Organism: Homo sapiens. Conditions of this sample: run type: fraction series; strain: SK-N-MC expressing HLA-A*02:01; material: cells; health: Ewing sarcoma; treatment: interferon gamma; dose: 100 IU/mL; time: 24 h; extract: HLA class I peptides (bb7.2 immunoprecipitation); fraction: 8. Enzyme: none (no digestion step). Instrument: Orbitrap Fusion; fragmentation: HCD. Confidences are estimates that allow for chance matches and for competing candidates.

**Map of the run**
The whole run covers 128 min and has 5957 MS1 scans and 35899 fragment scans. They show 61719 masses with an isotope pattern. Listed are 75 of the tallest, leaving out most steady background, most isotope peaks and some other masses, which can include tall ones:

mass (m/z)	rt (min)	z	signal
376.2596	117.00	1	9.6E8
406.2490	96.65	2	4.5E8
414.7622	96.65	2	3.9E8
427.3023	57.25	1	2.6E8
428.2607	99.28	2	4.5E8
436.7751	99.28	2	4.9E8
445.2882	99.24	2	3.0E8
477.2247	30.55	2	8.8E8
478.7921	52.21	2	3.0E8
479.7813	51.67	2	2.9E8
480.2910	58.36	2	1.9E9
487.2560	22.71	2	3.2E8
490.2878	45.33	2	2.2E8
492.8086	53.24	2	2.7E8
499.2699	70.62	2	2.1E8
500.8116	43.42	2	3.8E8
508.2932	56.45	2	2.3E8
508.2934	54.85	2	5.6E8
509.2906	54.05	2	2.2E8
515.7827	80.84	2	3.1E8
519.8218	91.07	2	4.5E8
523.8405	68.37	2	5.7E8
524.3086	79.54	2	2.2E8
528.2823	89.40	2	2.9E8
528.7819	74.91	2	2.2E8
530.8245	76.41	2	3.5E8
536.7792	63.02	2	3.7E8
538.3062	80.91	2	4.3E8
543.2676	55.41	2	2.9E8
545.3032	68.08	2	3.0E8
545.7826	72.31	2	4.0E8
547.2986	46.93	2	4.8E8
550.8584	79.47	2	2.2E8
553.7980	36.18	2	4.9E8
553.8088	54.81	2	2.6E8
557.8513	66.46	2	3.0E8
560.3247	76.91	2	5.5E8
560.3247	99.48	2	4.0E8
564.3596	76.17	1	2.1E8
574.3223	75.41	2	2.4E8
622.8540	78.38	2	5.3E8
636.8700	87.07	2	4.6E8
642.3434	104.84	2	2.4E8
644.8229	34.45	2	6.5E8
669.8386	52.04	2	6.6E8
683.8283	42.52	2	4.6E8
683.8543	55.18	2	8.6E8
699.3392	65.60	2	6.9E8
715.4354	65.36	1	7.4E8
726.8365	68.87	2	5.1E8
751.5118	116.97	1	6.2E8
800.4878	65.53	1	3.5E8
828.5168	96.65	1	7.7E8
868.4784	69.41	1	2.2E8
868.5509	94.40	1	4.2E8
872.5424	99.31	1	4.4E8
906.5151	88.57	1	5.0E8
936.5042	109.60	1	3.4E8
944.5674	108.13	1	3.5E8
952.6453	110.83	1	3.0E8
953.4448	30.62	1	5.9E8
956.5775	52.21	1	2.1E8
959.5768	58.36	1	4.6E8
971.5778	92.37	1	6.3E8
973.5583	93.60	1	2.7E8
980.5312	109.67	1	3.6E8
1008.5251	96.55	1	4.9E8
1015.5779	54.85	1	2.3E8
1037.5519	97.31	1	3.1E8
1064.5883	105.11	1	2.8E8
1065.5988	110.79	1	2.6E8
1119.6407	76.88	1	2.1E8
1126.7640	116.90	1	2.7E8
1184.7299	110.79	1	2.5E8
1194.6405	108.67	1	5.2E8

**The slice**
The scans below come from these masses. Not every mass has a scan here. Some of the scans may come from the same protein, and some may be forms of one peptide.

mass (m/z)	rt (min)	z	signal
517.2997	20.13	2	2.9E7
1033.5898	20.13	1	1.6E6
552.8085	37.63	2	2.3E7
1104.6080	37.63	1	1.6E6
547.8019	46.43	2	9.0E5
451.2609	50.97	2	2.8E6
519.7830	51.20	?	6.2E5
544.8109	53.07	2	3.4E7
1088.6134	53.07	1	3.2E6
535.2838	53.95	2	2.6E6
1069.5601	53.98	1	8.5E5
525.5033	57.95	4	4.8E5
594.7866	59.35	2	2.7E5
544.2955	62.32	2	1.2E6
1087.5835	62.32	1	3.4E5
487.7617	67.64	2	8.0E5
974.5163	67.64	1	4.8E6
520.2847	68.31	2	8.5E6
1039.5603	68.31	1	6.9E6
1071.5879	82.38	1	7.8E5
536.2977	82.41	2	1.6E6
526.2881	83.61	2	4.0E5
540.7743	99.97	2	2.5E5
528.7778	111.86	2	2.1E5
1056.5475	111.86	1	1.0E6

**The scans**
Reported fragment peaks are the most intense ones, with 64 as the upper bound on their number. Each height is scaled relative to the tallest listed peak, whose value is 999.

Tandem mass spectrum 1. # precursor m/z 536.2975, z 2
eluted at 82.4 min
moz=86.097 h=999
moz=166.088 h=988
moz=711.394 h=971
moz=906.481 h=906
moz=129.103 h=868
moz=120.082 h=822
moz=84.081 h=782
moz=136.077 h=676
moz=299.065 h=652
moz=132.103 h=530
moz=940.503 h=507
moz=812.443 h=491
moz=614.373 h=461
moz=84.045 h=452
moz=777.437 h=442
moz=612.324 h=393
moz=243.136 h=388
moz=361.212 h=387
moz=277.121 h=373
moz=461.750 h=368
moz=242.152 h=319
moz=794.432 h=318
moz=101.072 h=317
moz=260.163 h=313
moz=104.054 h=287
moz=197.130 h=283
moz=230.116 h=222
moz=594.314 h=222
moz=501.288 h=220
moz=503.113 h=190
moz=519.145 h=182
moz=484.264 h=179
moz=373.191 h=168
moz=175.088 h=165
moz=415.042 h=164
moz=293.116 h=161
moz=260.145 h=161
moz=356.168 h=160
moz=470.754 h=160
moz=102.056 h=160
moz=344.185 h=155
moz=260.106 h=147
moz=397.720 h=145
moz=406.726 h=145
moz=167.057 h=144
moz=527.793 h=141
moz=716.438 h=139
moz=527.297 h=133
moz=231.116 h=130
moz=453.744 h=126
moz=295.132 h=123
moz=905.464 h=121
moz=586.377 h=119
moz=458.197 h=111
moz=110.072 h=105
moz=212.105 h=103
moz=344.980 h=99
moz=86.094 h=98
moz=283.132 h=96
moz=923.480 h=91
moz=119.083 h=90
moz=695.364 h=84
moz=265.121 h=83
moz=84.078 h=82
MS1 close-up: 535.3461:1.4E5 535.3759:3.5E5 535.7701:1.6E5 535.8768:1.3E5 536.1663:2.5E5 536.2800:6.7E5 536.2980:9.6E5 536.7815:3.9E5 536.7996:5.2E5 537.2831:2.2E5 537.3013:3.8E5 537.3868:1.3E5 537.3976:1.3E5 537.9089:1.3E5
What each peak is: y1 (132.103) | y2 (260.163) | y3 (361.212) | y6 (716.438) | b3 (356.168) | b4 (484.264) | b5 (612.324) | b6 (711.394) | b7 (812.443) | b7^2 (406.726) | b8 (940.503) | b8^2 (470.754) | y2-H2O (242.152) | y2-NH3 (243.136) | y3-NH3 (344.185) | b5-H2O (594.314) | b7-H2O (794.432) | b7-H2O^2 (397.720) | b8-NH3 (923.480) | b8-H2O^2 (461.750) | a1 (84.045) | a2 (197.130) | precursor-H2O^2 (527.297) | precursor-NH3^2 (527.793) | int(TQ-H2O) (212.105) | int(TQ) (230.116) | int(MK) (260.145) | int(LMKQ) (501.288) | imm K-NH3 (84.081) | imm L/I (86.097) | imm Q (101.072) | imm M (104.054)
Assignment: [Gln->pyro-Glu]-QLMKQVTQL, probability 0.99
From: Eukaryotic translation initiation factor 4 gamma 1 (EIF4G1, Q04637)

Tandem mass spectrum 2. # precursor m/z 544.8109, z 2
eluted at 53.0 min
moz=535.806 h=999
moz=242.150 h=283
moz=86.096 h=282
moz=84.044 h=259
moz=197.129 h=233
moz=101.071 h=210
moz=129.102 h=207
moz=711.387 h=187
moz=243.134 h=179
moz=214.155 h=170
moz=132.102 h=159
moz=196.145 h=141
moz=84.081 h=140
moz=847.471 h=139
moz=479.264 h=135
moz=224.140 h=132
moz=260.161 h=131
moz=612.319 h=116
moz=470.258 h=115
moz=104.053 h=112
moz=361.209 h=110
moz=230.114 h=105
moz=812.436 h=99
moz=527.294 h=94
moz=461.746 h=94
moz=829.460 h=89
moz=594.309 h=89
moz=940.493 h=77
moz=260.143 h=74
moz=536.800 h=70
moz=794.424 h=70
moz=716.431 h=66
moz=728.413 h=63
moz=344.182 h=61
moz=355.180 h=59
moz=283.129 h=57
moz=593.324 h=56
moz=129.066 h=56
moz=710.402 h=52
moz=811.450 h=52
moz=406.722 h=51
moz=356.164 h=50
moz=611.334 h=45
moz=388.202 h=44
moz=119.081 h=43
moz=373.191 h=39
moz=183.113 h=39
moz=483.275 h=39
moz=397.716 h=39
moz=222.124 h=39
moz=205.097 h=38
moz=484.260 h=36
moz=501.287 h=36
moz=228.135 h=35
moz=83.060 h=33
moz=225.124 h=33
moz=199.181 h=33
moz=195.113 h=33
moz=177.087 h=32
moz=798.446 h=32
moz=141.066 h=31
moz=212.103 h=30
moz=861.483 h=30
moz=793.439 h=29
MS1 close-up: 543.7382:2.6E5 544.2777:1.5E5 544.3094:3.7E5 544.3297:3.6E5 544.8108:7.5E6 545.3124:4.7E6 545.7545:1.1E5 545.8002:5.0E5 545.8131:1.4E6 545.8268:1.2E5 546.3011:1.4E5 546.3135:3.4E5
Compared with scan 1, this peptide measures about 17.03 Da heavier. Shared peaks include scan 1's y1, y2, y3 and y6. Moved by the same mass, divided by the ion's charge: that scan's b3 to 373.191, b4 to 501.287, b6 to 728.413, b7 to 829.460, b8^2 to 479.264.
What each peak is: y1 (132.102) | y2 (260.161) | y3 (361.209) | y6 (716.431) | y7 (847.471) | b2 (242.150) | b3 (373.191) | b4 (501.287) | b6 (728.413) | b7 (829.460) | b8^2 (479.264) | y2-NH3 (243.134) | y3-NH3 (344.182) | b2-H2O (224.140) | b2-NH3 (225.124) | b3-H2O (355.180) | b3-NH3 (356.164) | b4-H2O (483.275) | b4-NH3 (484.260) | b5-H2O (611.334) | b5-NH3 (612.319) | b6-H2O (710.402) | b6-NH3 (711.387) | b7-H2O (811.450) | b7-NH3 (812.436) | b7-NH3^2 (406.722) | b8-NH3 (940.493) | b8-H2O^2 (470.258) | a1 (101.071) | a2 (214.155) | precursor-H2O^2 (535.806) | int(TQ-H2O) (212.103) | int(QV) (228.135) | int(TQ) (230.114) | int(MK) (260.143) | int(MKQ) (388.202) | imm Q-NH3 (84.044) | imm K-NH3 (84.081) | imm L/I (86.096) | imm M (104.053)
Assignment: QLMKQVTQL, probability 0.99
From: Eukaryotic translation initiation factor 4 gamma 1 (EIF4G1, Q04637)

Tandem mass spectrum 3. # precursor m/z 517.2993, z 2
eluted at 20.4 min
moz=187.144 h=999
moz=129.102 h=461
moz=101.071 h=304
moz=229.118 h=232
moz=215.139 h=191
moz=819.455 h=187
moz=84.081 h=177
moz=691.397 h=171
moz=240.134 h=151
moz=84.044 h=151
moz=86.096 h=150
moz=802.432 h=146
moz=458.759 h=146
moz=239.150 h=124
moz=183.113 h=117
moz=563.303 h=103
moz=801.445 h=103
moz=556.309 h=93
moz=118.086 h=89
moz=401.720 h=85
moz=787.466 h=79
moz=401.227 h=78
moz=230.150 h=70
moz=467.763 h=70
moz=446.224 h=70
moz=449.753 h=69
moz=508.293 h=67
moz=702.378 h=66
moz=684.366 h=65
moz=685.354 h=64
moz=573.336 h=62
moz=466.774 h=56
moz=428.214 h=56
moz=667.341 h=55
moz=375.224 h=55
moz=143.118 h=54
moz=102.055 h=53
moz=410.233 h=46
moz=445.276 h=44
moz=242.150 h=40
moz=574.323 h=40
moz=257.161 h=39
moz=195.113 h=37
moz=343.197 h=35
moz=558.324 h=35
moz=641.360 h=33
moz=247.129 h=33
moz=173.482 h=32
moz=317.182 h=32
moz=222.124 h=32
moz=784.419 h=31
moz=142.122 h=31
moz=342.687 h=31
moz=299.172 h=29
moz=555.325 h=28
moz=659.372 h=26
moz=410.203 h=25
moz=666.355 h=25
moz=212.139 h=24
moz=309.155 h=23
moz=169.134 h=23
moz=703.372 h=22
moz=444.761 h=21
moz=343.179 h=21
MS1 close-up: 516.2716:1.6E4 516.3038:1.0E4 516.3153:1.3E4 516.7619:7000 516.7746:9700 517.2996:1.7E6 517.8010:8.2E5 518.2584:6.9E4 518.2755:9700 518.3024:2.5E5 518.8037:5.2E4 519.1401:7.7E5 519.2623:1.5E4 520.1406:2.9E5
What each peak is: y1 (118.086) | y2 (247.129) | y3 (375.224) | y5 (563.303) | y6 (691.397) | y7 (819.455) | y7^2 (410.233) | y8^2 (466.774) | b2 (215.139) | b3 (343.197) | b5 (558.324) | b6 (659.372) | b7 (787.466) | b8^2 (458.759) | y2-H2O (229.118) | y7-H2O (801.445) | y7-NH3 (802.432) | y7-H2O^2 (401.227) | y7-NH3^2 (401.720) | b6-H2O (641.360) | b8-H2O^2 (449.753) | a2 (187.144) | precursor-H2O^2 (508.293) | int(TK-H2O) (212.139) | int(TK) (230.150) | int(LQ) (242.150) | int(QK) (257.161) | int(KST-H2O) (299.172) | int(KST) (317.182) | int(KSTK) (445.276) | int(STKE) (446.224) | imm E-H2O (84.044) | imm K-NH3 (84.081) | imm L/I (86.096) | imm Q (101.071) | imm E (102.055)
Assignment: TLQKSTKEV, probability 0.99
From: Transcription intermediary factor 1-beta (TRIM28, Q13263)

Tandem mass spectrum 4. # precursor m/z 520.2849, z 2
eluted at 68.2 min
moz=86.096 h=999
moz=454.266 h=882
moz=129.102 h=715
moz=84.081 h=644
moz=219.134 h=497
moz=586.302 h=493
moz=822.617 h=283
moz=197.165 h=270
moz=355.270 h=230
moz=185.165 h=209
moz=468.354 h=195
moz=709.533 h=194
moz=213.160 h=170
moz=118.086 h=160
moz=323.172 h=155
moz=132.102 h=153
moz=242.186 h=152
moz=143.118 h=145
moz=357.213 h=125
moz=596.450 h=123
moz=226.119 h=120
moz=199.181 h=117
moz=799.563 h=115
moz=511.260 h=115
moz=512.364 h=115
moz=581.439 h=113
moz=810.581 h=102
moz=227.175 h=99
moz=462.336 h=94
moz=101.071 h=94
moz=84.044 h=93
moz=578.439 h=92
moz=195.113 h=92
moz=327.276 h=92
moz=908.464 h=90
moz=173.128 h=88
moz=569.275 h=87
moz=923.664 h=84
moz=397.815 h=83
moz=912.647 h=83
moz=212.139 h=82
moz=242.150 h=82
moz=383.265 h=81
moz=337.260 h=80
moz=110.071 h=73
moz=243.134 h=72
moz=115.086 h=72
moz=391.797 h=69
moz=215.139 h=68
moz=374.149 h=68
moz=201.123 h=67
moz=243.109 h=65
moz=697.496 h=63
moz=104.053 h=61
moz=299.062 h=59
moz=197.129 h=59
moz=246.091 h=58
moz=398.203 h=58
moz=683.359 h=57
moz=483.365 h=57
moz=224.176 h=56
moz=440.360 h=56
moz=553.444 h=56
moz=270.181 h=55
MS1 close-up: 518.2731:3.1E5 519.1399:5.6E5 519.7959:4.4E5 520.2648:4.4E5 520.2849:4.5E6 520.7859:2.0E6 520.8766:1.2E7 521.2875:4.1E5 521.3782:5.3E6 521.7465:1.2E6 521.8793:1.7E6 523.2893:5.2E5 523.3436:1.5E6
What each peak is: y1 (132.102) | y3 (357.213) | y4 (454.266) | b2 (213.160) | b5 (586.302) | b6 (683.359) | b8 (908.464) | y2-H2O (242.150) | y2-NH3 (243.134) | b5-NH3 (569.275) | a2 (185.165) | int(QPP) (323.172) | int(MNQ) (374.149) | imm Q-NH3 (84.044) | imm L/I (86.096) | imm Q (101.071) | imm M (104.053)
Assignment: VLMNQPPQI, probability 0.99
From: Eukaryotic translation initiation factor 4 gamma 1 (EIF4G1, Q04637)
Probably mixed in: KIIKIIITV (2+), giving y1 (118.086) | y2 (219.134) | b2 (242.186) | b3 (355.270) | b4 (483.365) | b5 (596.450) | b6 (709.533) | y7 (799.563) | b7 (822.617) | y8 (912.647) | b8 (923.664)

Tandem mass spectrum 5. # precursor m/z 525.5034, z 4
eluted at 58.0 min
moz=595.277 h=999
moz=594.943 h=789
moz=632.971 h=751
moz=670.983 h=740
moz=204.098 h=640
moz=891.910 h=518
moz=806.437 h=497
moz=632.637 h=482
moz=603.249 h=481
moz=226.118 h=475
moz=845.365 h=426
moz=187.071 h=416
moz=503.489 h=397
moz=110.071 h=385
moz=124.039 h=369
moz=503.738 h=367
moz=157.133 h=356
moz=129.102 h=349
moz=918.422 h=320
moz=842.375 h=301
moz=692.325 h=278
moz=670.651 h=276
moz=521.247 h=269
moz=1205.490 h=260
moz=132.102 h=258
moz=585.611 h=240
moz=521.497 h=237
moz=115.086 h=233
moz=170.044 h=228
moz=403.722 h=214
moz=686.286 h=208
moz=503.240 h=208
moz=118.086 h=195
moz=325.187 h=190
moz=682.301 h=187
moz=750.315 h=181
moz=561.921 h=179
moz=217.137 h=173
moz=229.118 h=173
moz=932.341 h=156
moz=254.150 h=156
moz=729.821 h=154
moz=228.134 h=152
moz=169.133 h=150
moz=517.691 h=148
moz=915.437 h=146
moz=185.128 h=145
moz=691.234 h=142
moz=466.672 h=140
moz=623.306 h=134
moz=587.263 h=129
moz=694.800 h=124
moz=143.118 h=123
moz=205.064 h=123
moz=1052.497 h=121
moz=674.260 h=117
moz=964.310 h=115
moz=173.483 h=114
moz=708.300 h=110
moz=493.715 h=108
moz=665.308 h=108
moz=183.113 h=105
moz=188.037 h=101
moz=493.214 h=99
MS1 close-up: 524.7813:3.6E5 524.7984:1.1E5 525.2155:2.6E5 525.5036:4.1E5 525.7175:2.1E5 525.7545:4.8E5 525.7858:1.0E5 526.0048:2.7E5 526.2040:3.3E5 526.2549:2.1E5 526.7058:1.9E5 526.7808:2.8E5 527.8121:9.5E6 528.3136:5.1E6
What each peak is: none
Assignment: unidentified

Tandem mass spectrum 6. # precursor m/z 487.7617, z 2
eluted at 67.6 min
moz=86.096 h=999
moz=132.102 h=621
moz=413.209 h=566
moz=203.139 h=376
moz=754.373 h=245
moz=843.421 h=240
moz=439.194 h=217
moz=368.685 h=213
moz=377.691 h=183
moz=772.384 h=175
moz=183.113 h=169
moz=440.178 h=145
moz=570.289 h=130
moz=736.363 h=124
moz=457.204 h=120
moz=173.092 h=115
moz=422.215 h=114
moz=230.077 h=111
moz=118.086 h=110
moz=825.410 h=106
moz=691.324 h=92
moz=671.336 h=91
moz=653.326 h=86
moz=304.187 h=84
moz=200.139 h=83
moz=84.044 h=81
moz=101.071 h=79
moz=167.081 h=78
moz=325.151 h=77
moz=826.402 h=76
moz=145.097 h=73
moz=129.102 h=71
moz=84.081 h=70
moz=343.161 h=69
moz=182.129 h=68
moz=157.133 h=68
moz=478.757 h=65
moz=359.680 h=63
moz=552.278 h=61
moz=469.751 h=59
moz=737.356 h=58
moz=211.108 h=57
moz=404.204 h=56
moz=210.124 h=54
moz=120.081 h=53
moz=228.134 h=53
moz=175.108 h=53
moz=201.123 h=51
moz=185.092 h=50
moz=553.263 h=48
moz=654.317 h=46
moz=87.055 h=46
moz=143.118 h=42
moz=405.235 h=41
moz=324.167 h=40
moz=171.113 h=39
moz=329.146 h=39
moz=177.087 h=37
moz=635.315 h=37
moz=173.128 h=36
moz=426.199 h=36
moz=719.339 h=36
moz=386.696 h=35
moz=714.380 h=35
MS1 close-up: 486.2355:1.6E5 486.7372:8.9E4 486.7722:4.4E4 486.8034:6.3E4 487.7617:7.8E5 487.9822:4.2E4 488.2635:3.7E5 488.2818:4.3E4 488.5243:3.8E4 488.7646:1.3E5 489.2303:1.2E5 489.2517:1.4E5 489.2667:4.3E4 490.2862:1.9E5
What each peak is: y1 (132.102) | y2 (203.139) | y3 (304.187) | y4 (405.235) | b2 (228.134) | b4 (457.204) | b5 (570.289) | b6 (671.336) | b7 (772.384) | b8 (843.421) | b2-H2O (210.124) | b2-NH3 (211.108) | b3-H2O (324.167) | b3-NH3 (325.151) | b4-H2O (439.194) | b4-NH3 (440.178) | b5-H2O (552.278) | b5-NH3 (553.263) | b6-H2O (653.326) | b7-H2O (754.373) | b8-H2O (825.410) | b8-NH3 (826.402) | a1 (101.071) | a2 (200.139) | precursor-H2O^2 (478.757) | int(TA-CO) (145.097) | int(TA) (173.092) | int(ND) (230.077) | int(VND) (329.146) | int(NDL) (343.161) | imm Q-NH3 (84.044) | imm L/I (86.096) | imm N (87.055)
Assignment: QVNDLTTAL, probability 0.99
From: Small kinetochore-associated protein (KNSTRN, Q9Y448)

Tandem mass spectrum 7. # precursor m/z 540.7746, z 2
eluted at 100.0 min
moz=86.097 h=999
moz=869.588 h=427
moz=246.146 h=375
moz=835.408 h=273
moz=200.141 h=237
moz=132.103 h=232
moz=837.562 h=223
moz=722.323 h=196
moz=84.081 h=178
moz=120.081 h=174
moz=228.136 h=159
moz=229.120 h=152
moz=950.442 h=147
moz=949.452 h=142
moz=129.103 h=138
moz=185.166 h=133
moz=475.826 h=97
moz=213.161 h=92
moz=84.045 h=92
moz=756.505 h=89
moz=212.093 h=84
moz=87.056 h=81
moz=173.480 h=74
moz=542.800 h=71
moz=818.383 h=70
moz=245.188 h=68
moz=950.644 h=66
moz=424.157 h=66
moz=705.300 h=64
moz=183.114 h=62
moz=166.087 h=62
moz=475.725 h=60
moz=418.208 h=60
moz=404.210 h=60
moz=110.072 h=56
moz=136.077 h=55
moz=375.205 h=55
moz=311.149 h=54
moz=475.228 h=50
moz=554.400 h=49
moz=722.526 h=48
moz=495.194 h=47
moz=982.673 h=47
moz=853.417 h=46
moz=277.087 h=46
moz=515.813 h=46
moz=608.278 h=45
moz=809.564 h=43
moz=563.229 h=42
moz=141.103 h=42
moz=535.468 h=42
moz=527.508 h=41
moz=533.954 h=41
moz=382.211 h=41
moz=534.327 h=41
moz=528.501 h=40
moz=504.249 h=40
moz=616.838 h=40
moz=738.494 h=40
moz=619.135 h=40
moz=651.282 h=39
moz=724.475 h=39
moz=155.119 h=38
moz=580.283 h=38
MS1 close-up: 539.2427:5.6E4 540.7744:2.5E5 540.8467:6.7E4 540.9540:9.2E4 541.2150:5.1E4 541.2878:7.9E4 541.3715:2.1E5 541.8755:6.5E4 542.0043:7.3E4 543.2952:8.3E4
What each peak is: y1 (132.103) | y2 (246.146) | y7 (853.417) | b2 (228.136) | b3 (375.205) | b4 (504.249) | b5 (651.282) | b6 (722.323) | b7 (835.408) | b8 (949.452) | y2-NH3 (229.120) | b6-NH3 (705.300) | b7-NH3 (818.383) | a1 (87.056) | a2 (200.141) | int(EM[Oxidation]) (277.087) | int(FEM[Oxidation]) (424.157) | int(FEM[Oxidation]A) (495.194) | imm E-H2O (84.045) | imm L/I (86.097) | imm F (120.081)
Assignment: NLFEM[Oxidation]AINL, probability 0.99
From: Vacuolar protein sorting-associated protein 11 homolog (VPS11, Q9H270)

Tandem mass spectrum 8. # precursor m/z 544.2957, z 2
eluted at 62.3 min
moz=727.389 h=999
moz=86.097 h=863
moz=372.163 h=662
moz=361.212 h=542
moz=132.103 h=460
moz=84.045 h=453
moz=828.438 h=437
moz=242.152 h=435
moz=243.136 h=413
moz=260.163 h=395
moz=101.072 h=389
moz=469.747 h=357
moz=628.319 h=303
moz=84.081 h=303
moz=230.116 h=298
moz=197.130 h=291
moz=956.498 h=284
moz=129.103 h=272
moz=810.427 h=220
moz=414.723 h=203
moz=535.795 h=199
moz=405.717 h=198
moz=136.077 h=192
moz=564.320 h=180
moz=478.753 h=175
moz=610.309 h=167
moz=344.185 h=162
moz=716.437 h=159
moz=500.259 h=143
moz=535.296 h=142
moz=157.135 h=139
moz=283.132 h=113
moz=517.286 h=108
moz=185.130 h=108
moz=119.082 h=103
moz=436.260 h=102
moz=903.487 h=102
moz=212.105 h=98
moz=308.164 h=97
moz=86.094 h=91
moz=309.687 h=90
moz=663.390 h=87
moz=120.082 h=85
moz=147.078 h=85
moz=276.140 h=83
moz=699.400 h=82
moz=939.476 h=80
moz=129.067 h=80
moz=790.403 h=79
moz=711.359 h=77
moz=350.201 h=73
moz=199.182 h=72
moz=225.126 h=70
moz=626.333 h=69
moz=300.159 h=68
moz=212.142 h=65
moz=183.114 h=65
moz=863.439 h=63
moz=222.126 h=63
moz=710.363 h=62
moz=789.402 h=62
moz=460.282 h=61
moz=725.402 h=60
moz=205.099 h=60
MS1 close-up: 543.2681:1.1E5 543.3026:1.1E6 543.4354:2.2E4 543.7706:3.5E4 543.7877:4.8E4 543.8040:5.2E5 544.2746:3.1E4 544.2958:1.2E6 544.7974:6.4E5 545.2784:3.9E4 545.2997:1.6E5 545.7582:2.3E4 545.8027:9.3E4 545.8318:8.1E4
Against scan 1, this peptide measures about 16.00 Da heavier. Recurring here: that scan's y1, y2, y3 and y6. Moved by the same mass: scan 1's b3 to 372.163, b4 to 500.259, b5 to 628.319, b6 to 727.389, b7 to 828.438.
What each peak is: y1 (132.103) | y2 (260.163) | y3 (361.212) | y4 (460.282) | y6 (716.437) | b2 (225.126) | b3 (372.163) | b4 (500.259) | b5 (628.319) | b6 (727.389) | b7 (828.438) | b7^2 (414.723) | b8 (956.498) | b8^2 (478.753) | y2-H2O (242.152) | y2-NH3 (243.136) | y3-NH3 (344.185) | b3-CH4SO (308.164) | b4-CH4SO (436.260) | b5-CH4SO (564.320) | b5-H2O (610.309) | b6-CH4SO (663.390) | b6-NH3 (710.363) | b7-H2O (810.427) | b7-H2O^2 (405.717) | b8-NH3 (939.476) | b8-H2O^2 (469.747) | a1 (84.045) | a2 (197.130) | precursor-H2O^2 (535.296) | int(TQ-H2O) (212.105) | int(TQ) (230.116) | int(M[Oxidation]K) (276.140) | int(LM[Oxidation]KQ) (517.286) | imm K-NH3 (84.081) | imm L/I (86.097) | imm Q (101.072)
Assignment: [Gln->pyro-Glu]-QLM[Oxidation]KQVTQL, probability 0.99
From: Eukaryotic translation initiation factor 4 gamma 1 (EIF4G1, Q04637)

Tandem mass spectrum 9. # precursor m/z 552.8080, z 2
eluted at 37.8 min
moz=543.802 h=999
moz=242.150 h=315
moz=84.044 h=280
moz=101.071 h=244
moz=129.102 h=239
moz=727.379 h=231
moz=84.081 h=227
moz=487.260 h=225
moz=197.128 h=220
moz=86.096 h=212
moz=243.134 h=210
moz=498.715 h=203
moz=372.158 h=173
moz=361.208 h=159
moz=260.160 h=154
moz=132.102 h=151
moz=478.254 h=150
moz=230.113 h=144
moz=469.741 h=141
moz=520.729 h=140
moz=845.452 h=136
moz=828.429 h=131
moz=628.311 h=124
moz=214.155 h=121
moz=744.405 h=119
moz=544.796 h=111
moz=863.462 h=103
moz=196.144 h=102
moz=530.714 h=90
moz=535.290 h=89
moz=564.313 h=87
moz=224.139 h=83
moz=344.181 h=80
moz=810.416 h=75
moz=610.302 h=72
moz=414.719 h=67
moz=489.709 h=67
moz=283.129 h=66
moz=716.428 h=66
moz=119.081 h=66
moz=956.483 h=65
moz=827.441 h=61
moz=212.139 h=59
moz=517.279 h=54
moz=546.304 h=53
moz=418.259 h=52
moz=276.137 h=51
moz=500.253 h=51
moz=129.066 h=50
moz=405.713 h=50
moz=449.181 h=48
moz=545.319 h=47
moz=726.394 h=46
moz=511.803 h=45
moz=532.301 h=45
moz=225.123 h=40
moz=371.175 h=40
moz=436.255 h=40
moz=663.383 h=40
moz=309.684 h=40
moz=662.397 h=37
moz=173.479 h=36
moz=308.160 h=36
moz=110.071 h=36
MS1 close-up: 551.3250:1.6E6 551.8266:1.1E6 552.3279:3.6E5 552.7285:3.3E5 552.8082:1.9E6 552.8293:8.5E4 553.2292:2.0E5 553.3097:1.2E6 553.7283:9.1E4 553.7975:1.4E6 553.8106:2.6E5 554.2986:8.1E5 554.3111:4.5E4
Against scan 2, this peptide measures about 15.99 Da heavier. The peaks in common include scan 2's b2, y1, y2, y3 and y6. Moved by the same mass, divided by the ion's charge: that scan's b4 to 517.279, b6 to 744.405, b7 to 845.452, b8^2 to 487.260, y7 to 863.462.
What each peak is: y1 (132.102) | y2 (260.160) | y3 (361.208) | y6 (716.428) | y7 (863.462) | b2 (242.150) | b4 (517.279) | b6 (744.405) | b7 (845.452) | b8^2 (487.260) | y2-NH3 (243.134) | y3-NH3 (344.181) | b2-H2O (224.139) | b2-NH3 (225.123) | b3-H2O (371.175) | b3-NH3 (372.158) | b4-NH3 (500.253) | b5-NH3 (628.311) | b6-H2O (726.394) | b6-NH3 (727.379) | b7-H2O (827.441) | b7-NH3 (828.429) | b7-NH3^2 (414.719) | b8-NH3 (956.483) | b8-H2O^2 (478.254) | a1 (101.071) | a2 (214.155) | precursor-H2O^2 (543.802) | int(TQ) (230.113) | int(M[Oxidation]K) (276.137) | imm Q-NH3 (84.044) | imm K-NH3 (84.081) | imm L/I (86.096)
Assignment: QLM[Oxidation]KQVTQL, probability 0.99
From: Eukaryotic translation initiation factor 4 gamma 1 (EIF4G1, Q04637)

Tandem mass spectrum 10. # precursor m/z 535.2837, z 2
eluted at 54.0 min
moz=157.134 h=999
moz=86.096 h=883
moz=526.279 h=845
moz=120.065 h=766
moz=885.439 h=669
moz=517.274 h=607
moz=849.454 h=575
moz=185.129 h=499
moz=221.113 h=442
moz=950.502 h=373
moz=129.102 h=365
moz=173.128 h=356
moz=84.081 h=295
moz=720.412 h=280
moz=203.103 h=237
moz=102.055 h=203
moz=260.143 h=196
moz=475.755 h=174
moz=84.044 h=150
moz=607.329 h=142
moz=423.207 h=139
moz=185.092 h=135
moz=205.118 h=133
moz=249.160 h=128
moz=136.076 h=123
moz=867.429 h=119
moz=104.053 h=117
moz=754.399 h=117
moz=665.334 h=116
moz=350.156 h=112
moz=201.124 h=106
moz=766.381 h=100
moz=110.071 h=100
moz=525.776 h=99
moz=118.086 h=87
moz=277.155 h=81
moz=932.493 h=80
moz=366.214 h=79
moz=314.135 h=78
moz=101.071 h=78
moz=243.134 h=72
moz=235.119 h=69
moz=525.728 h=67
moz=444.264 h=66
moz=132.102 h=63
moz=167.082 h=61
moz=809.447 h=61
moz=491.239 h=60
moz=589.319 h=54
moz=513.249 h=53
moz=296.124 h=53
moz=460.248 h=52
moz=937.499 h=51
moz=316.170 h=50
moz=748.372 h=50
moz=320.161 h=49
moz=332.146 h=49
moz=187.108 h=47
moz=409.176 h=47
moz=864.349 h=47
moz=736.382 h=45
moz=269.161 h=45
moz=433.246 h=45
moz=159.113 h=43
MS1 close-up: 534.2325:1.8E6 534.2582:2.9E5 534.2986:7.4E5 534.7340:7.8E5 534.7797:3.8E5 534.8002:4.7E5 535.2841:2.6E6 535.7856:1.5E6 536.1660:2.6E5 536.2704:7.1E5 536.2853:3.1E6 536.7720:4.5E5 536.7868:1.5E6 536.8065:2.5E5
What each peak is: y1 (120.065) | y2 (221.113) | y3 (350.156) | y6 (754.399) | y7 (885.439) | b2 (185.129) | b3 (316.170) | b4 (444.264) | b5 (607.329) | b6 (720.412) | b7 (849.454) | b8 (950.502) | b8^2 (475.755) | y1-H2O (102.055) | y2-H2O (203.103) | y3-H2O (332.146) | y6-H2O (736.382) | y7-H2O (867.429) | b5-H2O (589.319) | b8-H2O (932.493) | a2 (157.134) | precursor-H2O^2 (526.279) | int(IE) (243.134) | int(YI-CO) (249.160) | int(MK) (260.143) | int(YI) (277.155) | int(MKY) (423.207) | imm E-H2O (84.044) | imm K-NH3 (84.081) | imm L/I (86.096) | imm M (104.053) | imm Y (136.076)
Assignment: AIMKYIETT, probability 0.99
From: Zinc finger protein 638 (ZNF638, Q14966)

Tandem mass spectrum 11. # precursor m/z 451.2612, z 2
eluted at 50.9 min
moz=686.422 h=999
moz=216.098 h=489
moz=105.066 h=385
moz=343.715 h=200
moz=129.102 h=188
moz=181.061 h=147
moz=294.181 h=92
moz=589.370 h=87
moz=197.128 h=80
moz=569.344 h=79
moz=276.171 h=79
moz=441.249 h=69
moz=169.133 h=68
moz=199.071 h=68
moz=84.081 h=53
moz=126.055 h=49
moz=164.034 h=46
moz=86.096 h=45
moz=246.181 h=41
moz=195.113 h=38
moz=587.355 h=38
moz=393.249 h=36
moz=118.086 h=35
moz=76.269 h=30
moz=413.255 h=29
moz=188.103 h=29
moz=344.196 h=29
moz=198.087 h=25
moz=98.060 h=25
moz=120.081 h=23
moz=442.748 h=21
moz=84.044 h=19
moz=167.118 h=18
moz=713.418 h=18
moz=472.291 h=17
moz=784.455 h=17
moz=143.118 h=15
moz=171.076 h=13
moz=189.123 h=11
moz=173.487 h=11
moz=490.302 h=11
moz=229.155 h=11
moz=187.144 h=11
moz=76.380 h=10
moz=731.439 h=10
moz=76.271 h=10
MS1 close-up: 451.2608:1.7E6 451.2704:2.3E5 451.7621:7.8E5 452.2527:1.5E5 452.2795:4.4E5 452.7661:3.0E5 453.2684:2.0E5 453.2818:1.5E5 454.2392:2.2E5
What each peak is: y1 (118.086) | y2 (246.181) | y3 (393.249) | y5 (589.370) | y6 (686.422) | y6^2 (343.715) | b2 (216.098) | y2-NH3 (229.155) | b2-H2O (198.087) | b2-NH3 (199.071) | a2 (188.103) | precursor-NH3^2 (442.748) | int(PP-CO) (167.118) | int(PV-CO) (169.133) | int(PP) (195.113) | int(PV) (197.128) | int(FK) (276.171) | int(PPV) (294.181) | int(PVF) (344.196) | int(PPVF) (441.249) | int(PVFK) (472.291) | int(PPVFK) (569.344) | imm Q-NH3 (84.044) | imm K-NH3 (84.081) | imm F (120.081)
Assignment: SQPPVFKV, probability 0.95
From: Transcription intermediary factor 1-beta (TRIM28, Q13263)

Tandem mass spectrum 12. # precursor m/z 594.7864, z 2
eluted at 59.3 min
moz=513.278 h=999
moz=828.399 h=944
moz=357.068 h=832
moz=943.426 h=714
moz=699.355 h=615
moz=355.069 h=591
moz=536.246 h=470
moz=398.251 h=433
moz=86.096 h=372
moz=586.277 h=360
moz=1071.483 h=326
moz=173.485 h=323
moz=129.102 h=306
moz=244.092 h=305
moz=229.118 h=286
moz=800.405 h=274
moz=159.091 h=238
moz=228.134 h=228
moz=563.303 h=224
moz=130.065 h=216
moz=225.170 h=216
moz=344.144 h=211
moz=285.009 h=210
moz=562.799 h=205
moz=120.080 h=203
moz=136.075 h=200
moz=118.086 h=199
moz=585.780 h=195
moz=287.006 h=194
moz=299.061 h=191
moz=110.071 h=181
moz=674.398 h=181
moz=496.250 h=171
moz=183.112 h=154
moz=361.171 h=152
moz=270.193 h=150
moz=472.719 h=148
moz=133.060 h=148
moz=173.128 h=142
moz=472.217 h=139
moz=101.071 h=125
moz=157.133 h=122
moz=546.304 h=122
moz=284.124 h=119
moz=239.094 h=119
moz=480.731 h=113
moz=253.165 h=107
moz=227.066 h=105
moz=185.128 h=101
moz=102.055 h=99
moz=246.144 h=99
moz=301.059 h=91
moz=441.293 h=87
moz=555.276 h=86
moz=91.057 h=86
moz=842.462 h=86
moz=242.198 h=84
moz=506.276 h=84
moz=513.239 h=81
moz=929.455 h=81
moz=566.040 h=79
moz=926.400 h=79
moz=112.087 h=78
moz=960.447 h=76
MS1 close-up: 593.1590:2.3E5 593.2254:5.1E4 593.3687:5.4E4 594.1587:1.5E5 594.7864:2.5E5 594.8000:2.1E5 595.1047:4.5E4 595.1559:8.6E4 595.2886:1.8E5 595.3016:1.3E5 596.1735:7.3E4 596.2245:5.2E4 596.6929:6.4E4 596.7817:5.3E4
What each peak is: y1 (118.086) | y2 (246.144) | y3 (361.171) | b2 (270.193) | b3 (398.251) | b4 (513.278) | b5 (699.355) | b6 (828.399) | b7 (943.426) | b7^2 (472.217) | b8 (1071.483) | b8^2 (536.246) | y2-H2O (228.134) | y2-NH3 (229.118) | y3-NH3 (344.144) | b2-NH3 (253.165) | b4-NH3 (496.250) | b7-NH3 (926.400) | a2 (242.198) | a6 (800.405) | precursor-H2O^2 (585.780) | precursor-NH3^2 (586.277) | int(QD) (244.092) | imm L/I (86.096) | imm Q (101.071) | imm E (102.055) | imm R-NH3 (112.087) | imm W (159.091) | b7^2 M+1 (472.719)
Assignment: RLQDWEDQV, probability 0.99
From: ATP-dependent DNA helicase Q4 (RECQL4, O94761)

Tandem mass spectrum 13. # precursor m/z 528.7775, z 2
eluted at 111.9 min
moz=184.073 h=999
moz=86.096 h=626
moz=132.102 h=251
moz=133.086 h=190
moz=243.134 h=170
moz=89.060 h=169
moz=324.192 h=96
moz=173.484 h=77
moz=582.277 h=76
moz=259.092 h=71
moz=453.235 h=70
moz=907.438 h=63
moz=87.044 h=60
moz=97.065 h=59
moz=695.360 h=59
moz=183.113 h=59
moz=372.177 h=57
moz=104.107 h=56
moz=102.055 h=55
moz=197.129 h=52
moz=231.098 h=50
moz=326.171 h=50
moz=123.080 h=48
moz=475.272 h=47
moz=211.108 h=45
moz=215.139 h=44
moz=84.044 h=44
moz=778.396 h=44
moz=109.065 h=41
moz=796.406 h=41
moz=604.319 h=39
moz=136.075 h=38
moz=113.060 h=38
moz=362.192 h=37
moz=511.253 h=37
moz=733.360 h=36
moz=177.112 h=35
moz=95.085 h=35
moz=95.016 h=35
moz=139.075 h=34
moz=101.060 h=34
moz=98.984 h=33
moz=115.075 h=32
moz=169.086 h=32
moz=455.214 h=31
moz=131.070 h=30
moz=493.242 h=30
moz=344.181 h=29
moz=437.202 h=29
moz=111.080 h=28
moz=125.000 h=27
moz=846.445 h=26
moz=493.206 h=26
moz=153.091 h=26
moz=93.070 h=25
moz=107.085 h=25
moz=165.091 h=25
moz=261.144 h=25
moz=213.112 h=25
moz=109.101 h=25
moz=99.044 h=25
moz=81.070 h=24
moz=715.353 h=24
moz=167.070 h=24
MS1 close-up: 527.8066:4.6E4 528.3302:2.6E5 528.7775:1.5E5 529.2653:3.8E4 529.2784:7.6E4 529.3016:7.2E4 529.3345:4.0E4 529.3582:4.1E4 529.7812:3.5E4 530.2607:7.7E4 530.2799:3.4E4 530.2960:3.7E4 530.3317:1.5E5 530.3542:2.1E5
What each peak is: y1 (132.102) | y2 (261.144) | y3 (362.192) | y4 (475.272) | y5 (604.319) | y6 (733.360) | y7 (846.445) | b2 (211.108) | b3 (324.192) | b4 (453.235) | b5 (582.277) | b6 (695.360) | b7 (796.406) | y2-H2O (243.134) | y3-H2O (344.181) | y6-H2O (715.353) | b7-H2O (778.396) | b8-H2O (907.438) | a1 (84.044) | a2 (183.113) | int(LEE) (372.177) | imm L/I (86.096) | imm E (102.055)
Assignment: [Gln->pyro-Glu]-QVLEELTEL, probability 0.99
From: Glutamine--fructose-6-phosphate aminotransferase [isomerizing] 1 (GFPT1, Q06210) (or a close relative)

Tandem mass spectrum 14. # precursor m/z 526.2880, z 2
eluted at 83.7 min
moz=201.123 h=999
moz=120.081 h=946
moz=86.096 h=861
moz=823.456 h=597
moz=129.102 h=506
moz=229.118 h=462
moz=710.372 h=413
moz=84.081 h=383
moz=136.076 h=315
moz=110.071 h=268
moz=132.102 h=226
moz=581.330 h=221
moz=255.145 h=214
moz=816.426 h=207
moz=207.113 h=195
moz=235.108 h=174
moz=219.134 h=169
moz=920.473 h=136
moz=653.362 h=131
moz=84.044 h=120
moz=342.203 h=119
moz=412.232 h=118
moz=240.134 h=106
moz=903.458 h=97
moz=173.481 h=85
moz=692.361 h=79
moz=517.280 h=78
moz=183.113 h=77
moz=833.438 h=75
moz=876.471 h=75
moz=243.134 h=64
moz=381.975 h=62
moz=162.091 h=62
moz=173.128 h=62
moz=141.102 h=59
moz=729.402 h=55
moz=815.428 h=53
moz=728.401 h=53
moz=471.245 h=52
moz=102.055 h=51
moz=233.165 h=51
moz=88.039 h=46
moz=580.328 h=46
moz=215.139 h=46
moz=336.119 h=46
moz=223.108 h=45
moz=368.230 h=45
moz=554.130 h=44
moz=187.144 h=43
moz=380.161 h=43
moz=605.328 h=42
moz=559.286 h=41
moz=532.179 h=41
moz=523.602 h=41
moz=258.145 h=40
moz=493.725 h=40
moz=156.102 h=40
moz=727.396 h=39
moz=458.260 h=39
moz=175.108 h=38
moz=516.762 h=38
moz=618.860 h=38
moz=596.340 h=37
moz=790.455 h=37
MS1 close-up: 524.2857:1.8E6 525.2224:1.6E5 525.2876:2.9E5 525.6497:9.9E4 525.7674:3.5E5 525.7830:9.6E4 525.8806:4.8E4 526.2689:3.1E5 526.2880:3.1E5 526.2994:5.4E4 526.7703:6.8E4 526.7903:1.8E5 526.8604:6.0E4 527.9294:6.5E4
What each peak is: y1 (132.102) | y2 (219.134) | y5 (581.330) | y6 (710.372) | y7 (823.456) | y7^2 (412.232) | b2 (229.118) | b3 (342.203) | b4 (471.245) | b7 (833.438) | b8 (920.473) | y6-H2O (692.361) | b7-H2O (815.428) | a1 (88.039) | a2 (201.123) | precursor-H2O^2 (517.280) | int(SF-CO) (207.113) | int(LE-CO) (215.139) | int(SF) (235.108) | int(EK-H2O) (240.134) | int(LE) (243.134) | int(EK) (258.145) | int(LEKS) (458.260) | imm E-H2O (84.044) | imm K-NH3 (84.081) | imm L/I (86.096) | imm E (102.055) | imm F (120.081)
Assignment: DLLEKSFSL, probability 0.99
From: Negative elongation factor B (NELFB, Q8WX92)

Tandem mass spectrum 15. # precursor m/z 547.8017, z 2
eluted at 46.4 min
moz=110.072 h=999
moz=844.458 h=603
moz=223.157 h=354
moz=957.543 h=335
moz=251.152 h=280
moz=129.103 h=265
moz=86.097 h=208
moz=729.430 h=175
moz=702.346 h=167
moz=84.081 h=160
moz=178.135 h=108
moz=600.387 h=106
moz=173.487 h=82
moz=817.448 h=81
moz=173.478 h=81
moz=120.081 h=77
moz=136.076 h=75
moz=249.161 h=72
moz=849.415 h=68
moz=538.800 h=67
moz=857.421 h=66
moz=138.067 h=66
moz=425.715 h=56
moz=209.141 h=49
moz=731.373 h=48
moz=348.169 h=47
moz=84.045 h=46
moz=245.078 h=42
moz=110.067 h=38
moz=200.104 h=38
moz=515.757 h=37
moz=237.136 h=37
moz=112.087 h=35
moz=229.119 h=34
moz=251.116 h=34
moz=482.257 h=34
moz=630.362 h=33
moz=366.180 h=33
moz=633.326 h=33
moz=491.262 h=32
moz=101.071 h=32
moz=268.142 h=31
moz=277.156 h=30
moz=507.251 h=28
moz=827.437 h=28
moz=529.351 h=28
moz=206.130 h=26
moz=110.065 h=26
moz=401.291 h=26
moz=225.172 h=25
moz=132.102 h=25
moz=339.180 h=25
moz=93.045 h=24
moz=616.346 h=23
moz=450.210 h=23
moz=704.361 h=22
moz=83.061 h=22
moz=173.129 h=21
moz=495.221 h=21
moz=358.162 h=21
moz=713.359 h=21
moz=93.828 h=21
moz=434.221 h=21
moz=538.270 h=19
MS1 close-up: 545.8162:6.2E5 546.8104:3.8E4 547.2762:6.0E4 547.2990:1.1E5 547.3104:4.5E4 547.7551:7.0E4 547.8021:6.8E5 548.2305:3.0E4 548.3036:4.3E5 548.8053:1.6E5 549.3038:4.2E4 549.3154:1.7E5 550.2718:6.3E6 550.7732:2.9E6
What each peak is: y1 (132.102) | y3 (401.291) | y4 (529.351) | y5 (600.387) | y6 (729.430) | y7 (844.458) | y8 (957.543) | b2 (251.152) | b3 (366.180) | b4 (495.221) | b7^2 (425.715) | b8^2 (482.257) | y7-NH3 (827.437) | b3-H2O (348.169) | a2 (223.157) | precursor-H2O^2 (538.800) | int(AQ) (200.104) | int(LD) (229.119) | int(DE) (245.078) | int(LDE) (358.162) | imm E-H2O (84.045) | imm L/I (86.097) | imm Q (101.071) | imm H (110.072) | imm R-NH3 (112.087)
Assignment: HLDEAQRLL, probability 0.99
From: Zinc finger protein 547 (ZNF547, Q8IVP9) (or a close relative)

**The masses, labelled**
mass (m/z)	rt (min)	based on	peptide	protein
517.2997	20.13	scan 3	TLQKSTKEV	TRIM28
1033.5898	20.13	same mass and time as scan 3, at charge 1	TLQKSTKEV	TRIM28
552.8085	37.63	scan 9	QLM[Oxidation]KQVTQL	EIF4G1
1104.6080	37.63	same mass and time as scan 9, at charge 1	QLM[Oxidation]KQVTQL	EIF4G1
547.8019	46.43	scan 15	HLDEAQRLL	ZNF547 (or a close relative)
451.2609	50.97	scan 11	SQPPVFKV	TRIM28
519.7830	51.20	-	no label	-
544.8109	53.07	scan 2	QLMKQVTQL	EIF4G1
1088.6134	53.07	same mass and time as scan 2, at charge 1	QLMKQVTQL	EIF4G1
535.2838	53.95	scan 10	AIMKYIETT	ZNF638
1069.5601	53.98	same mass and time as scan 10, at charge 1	AIMKYIETT	ZNF638
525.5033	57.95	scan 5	no label	-
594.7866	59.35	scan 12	RLQDWEDQV	RECQL4
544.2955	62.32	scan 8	[Gln->pyro-Glu]-QLM[Oxidation]KQVTQL	EIF4G1
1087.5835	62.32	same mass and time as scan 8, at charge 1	[Gln->pyro-Glu]-QLM[Oxidation]KQVTQL	EIF4G1
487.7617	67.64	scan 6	QVNDLTTAL	KNSTRN
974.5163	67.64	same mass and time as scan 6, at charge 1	QVNDLTTAL	KNSTRN
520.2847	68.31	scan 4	VLMNQPPQI	EIF4G1
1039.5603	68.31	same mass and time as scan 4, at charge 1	VLMNQPPQI	EIF4G1
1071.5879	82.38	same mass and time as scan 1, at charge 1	[Gln->pyro-Glu]-QLMKQVTQL	EIF4G1
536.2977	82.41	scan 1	[Gln->pyro-Glu]-QLMKQVTQL	EIF4G1
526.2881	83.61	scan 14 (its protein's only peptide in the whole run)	DLLEKSFSL	NELFB (rests on one peptide)
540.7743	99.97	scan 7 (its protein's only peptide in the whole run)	NLFEM[Oxidation]AINL	VPS11 (rests on one peptide)
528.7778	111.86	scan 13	[Gln->pyro-Glu]-QVLEELTEL	GFPT1 (or a close relative)
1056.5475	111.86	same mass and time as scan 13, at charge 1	[Gln->pyro-Glu]-QVLEELTEL	GFPT1 (or a close relative)

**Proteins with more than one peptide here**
- Scans 1, 2, 4, 8 and 9: 2 peptides of Eukaryotic translation initiation factor 4 gamma 1 (EIF4G1, Q04637). These scans cover residues 163-171 and 778-786 of its 1599 residues.
- Scans 3 and 11: 2 peptides of Transcription intermediary factor 1-beta (TRIM28, Q13263). These scans cover residues 269-277 and 501-508 of its 835 residues.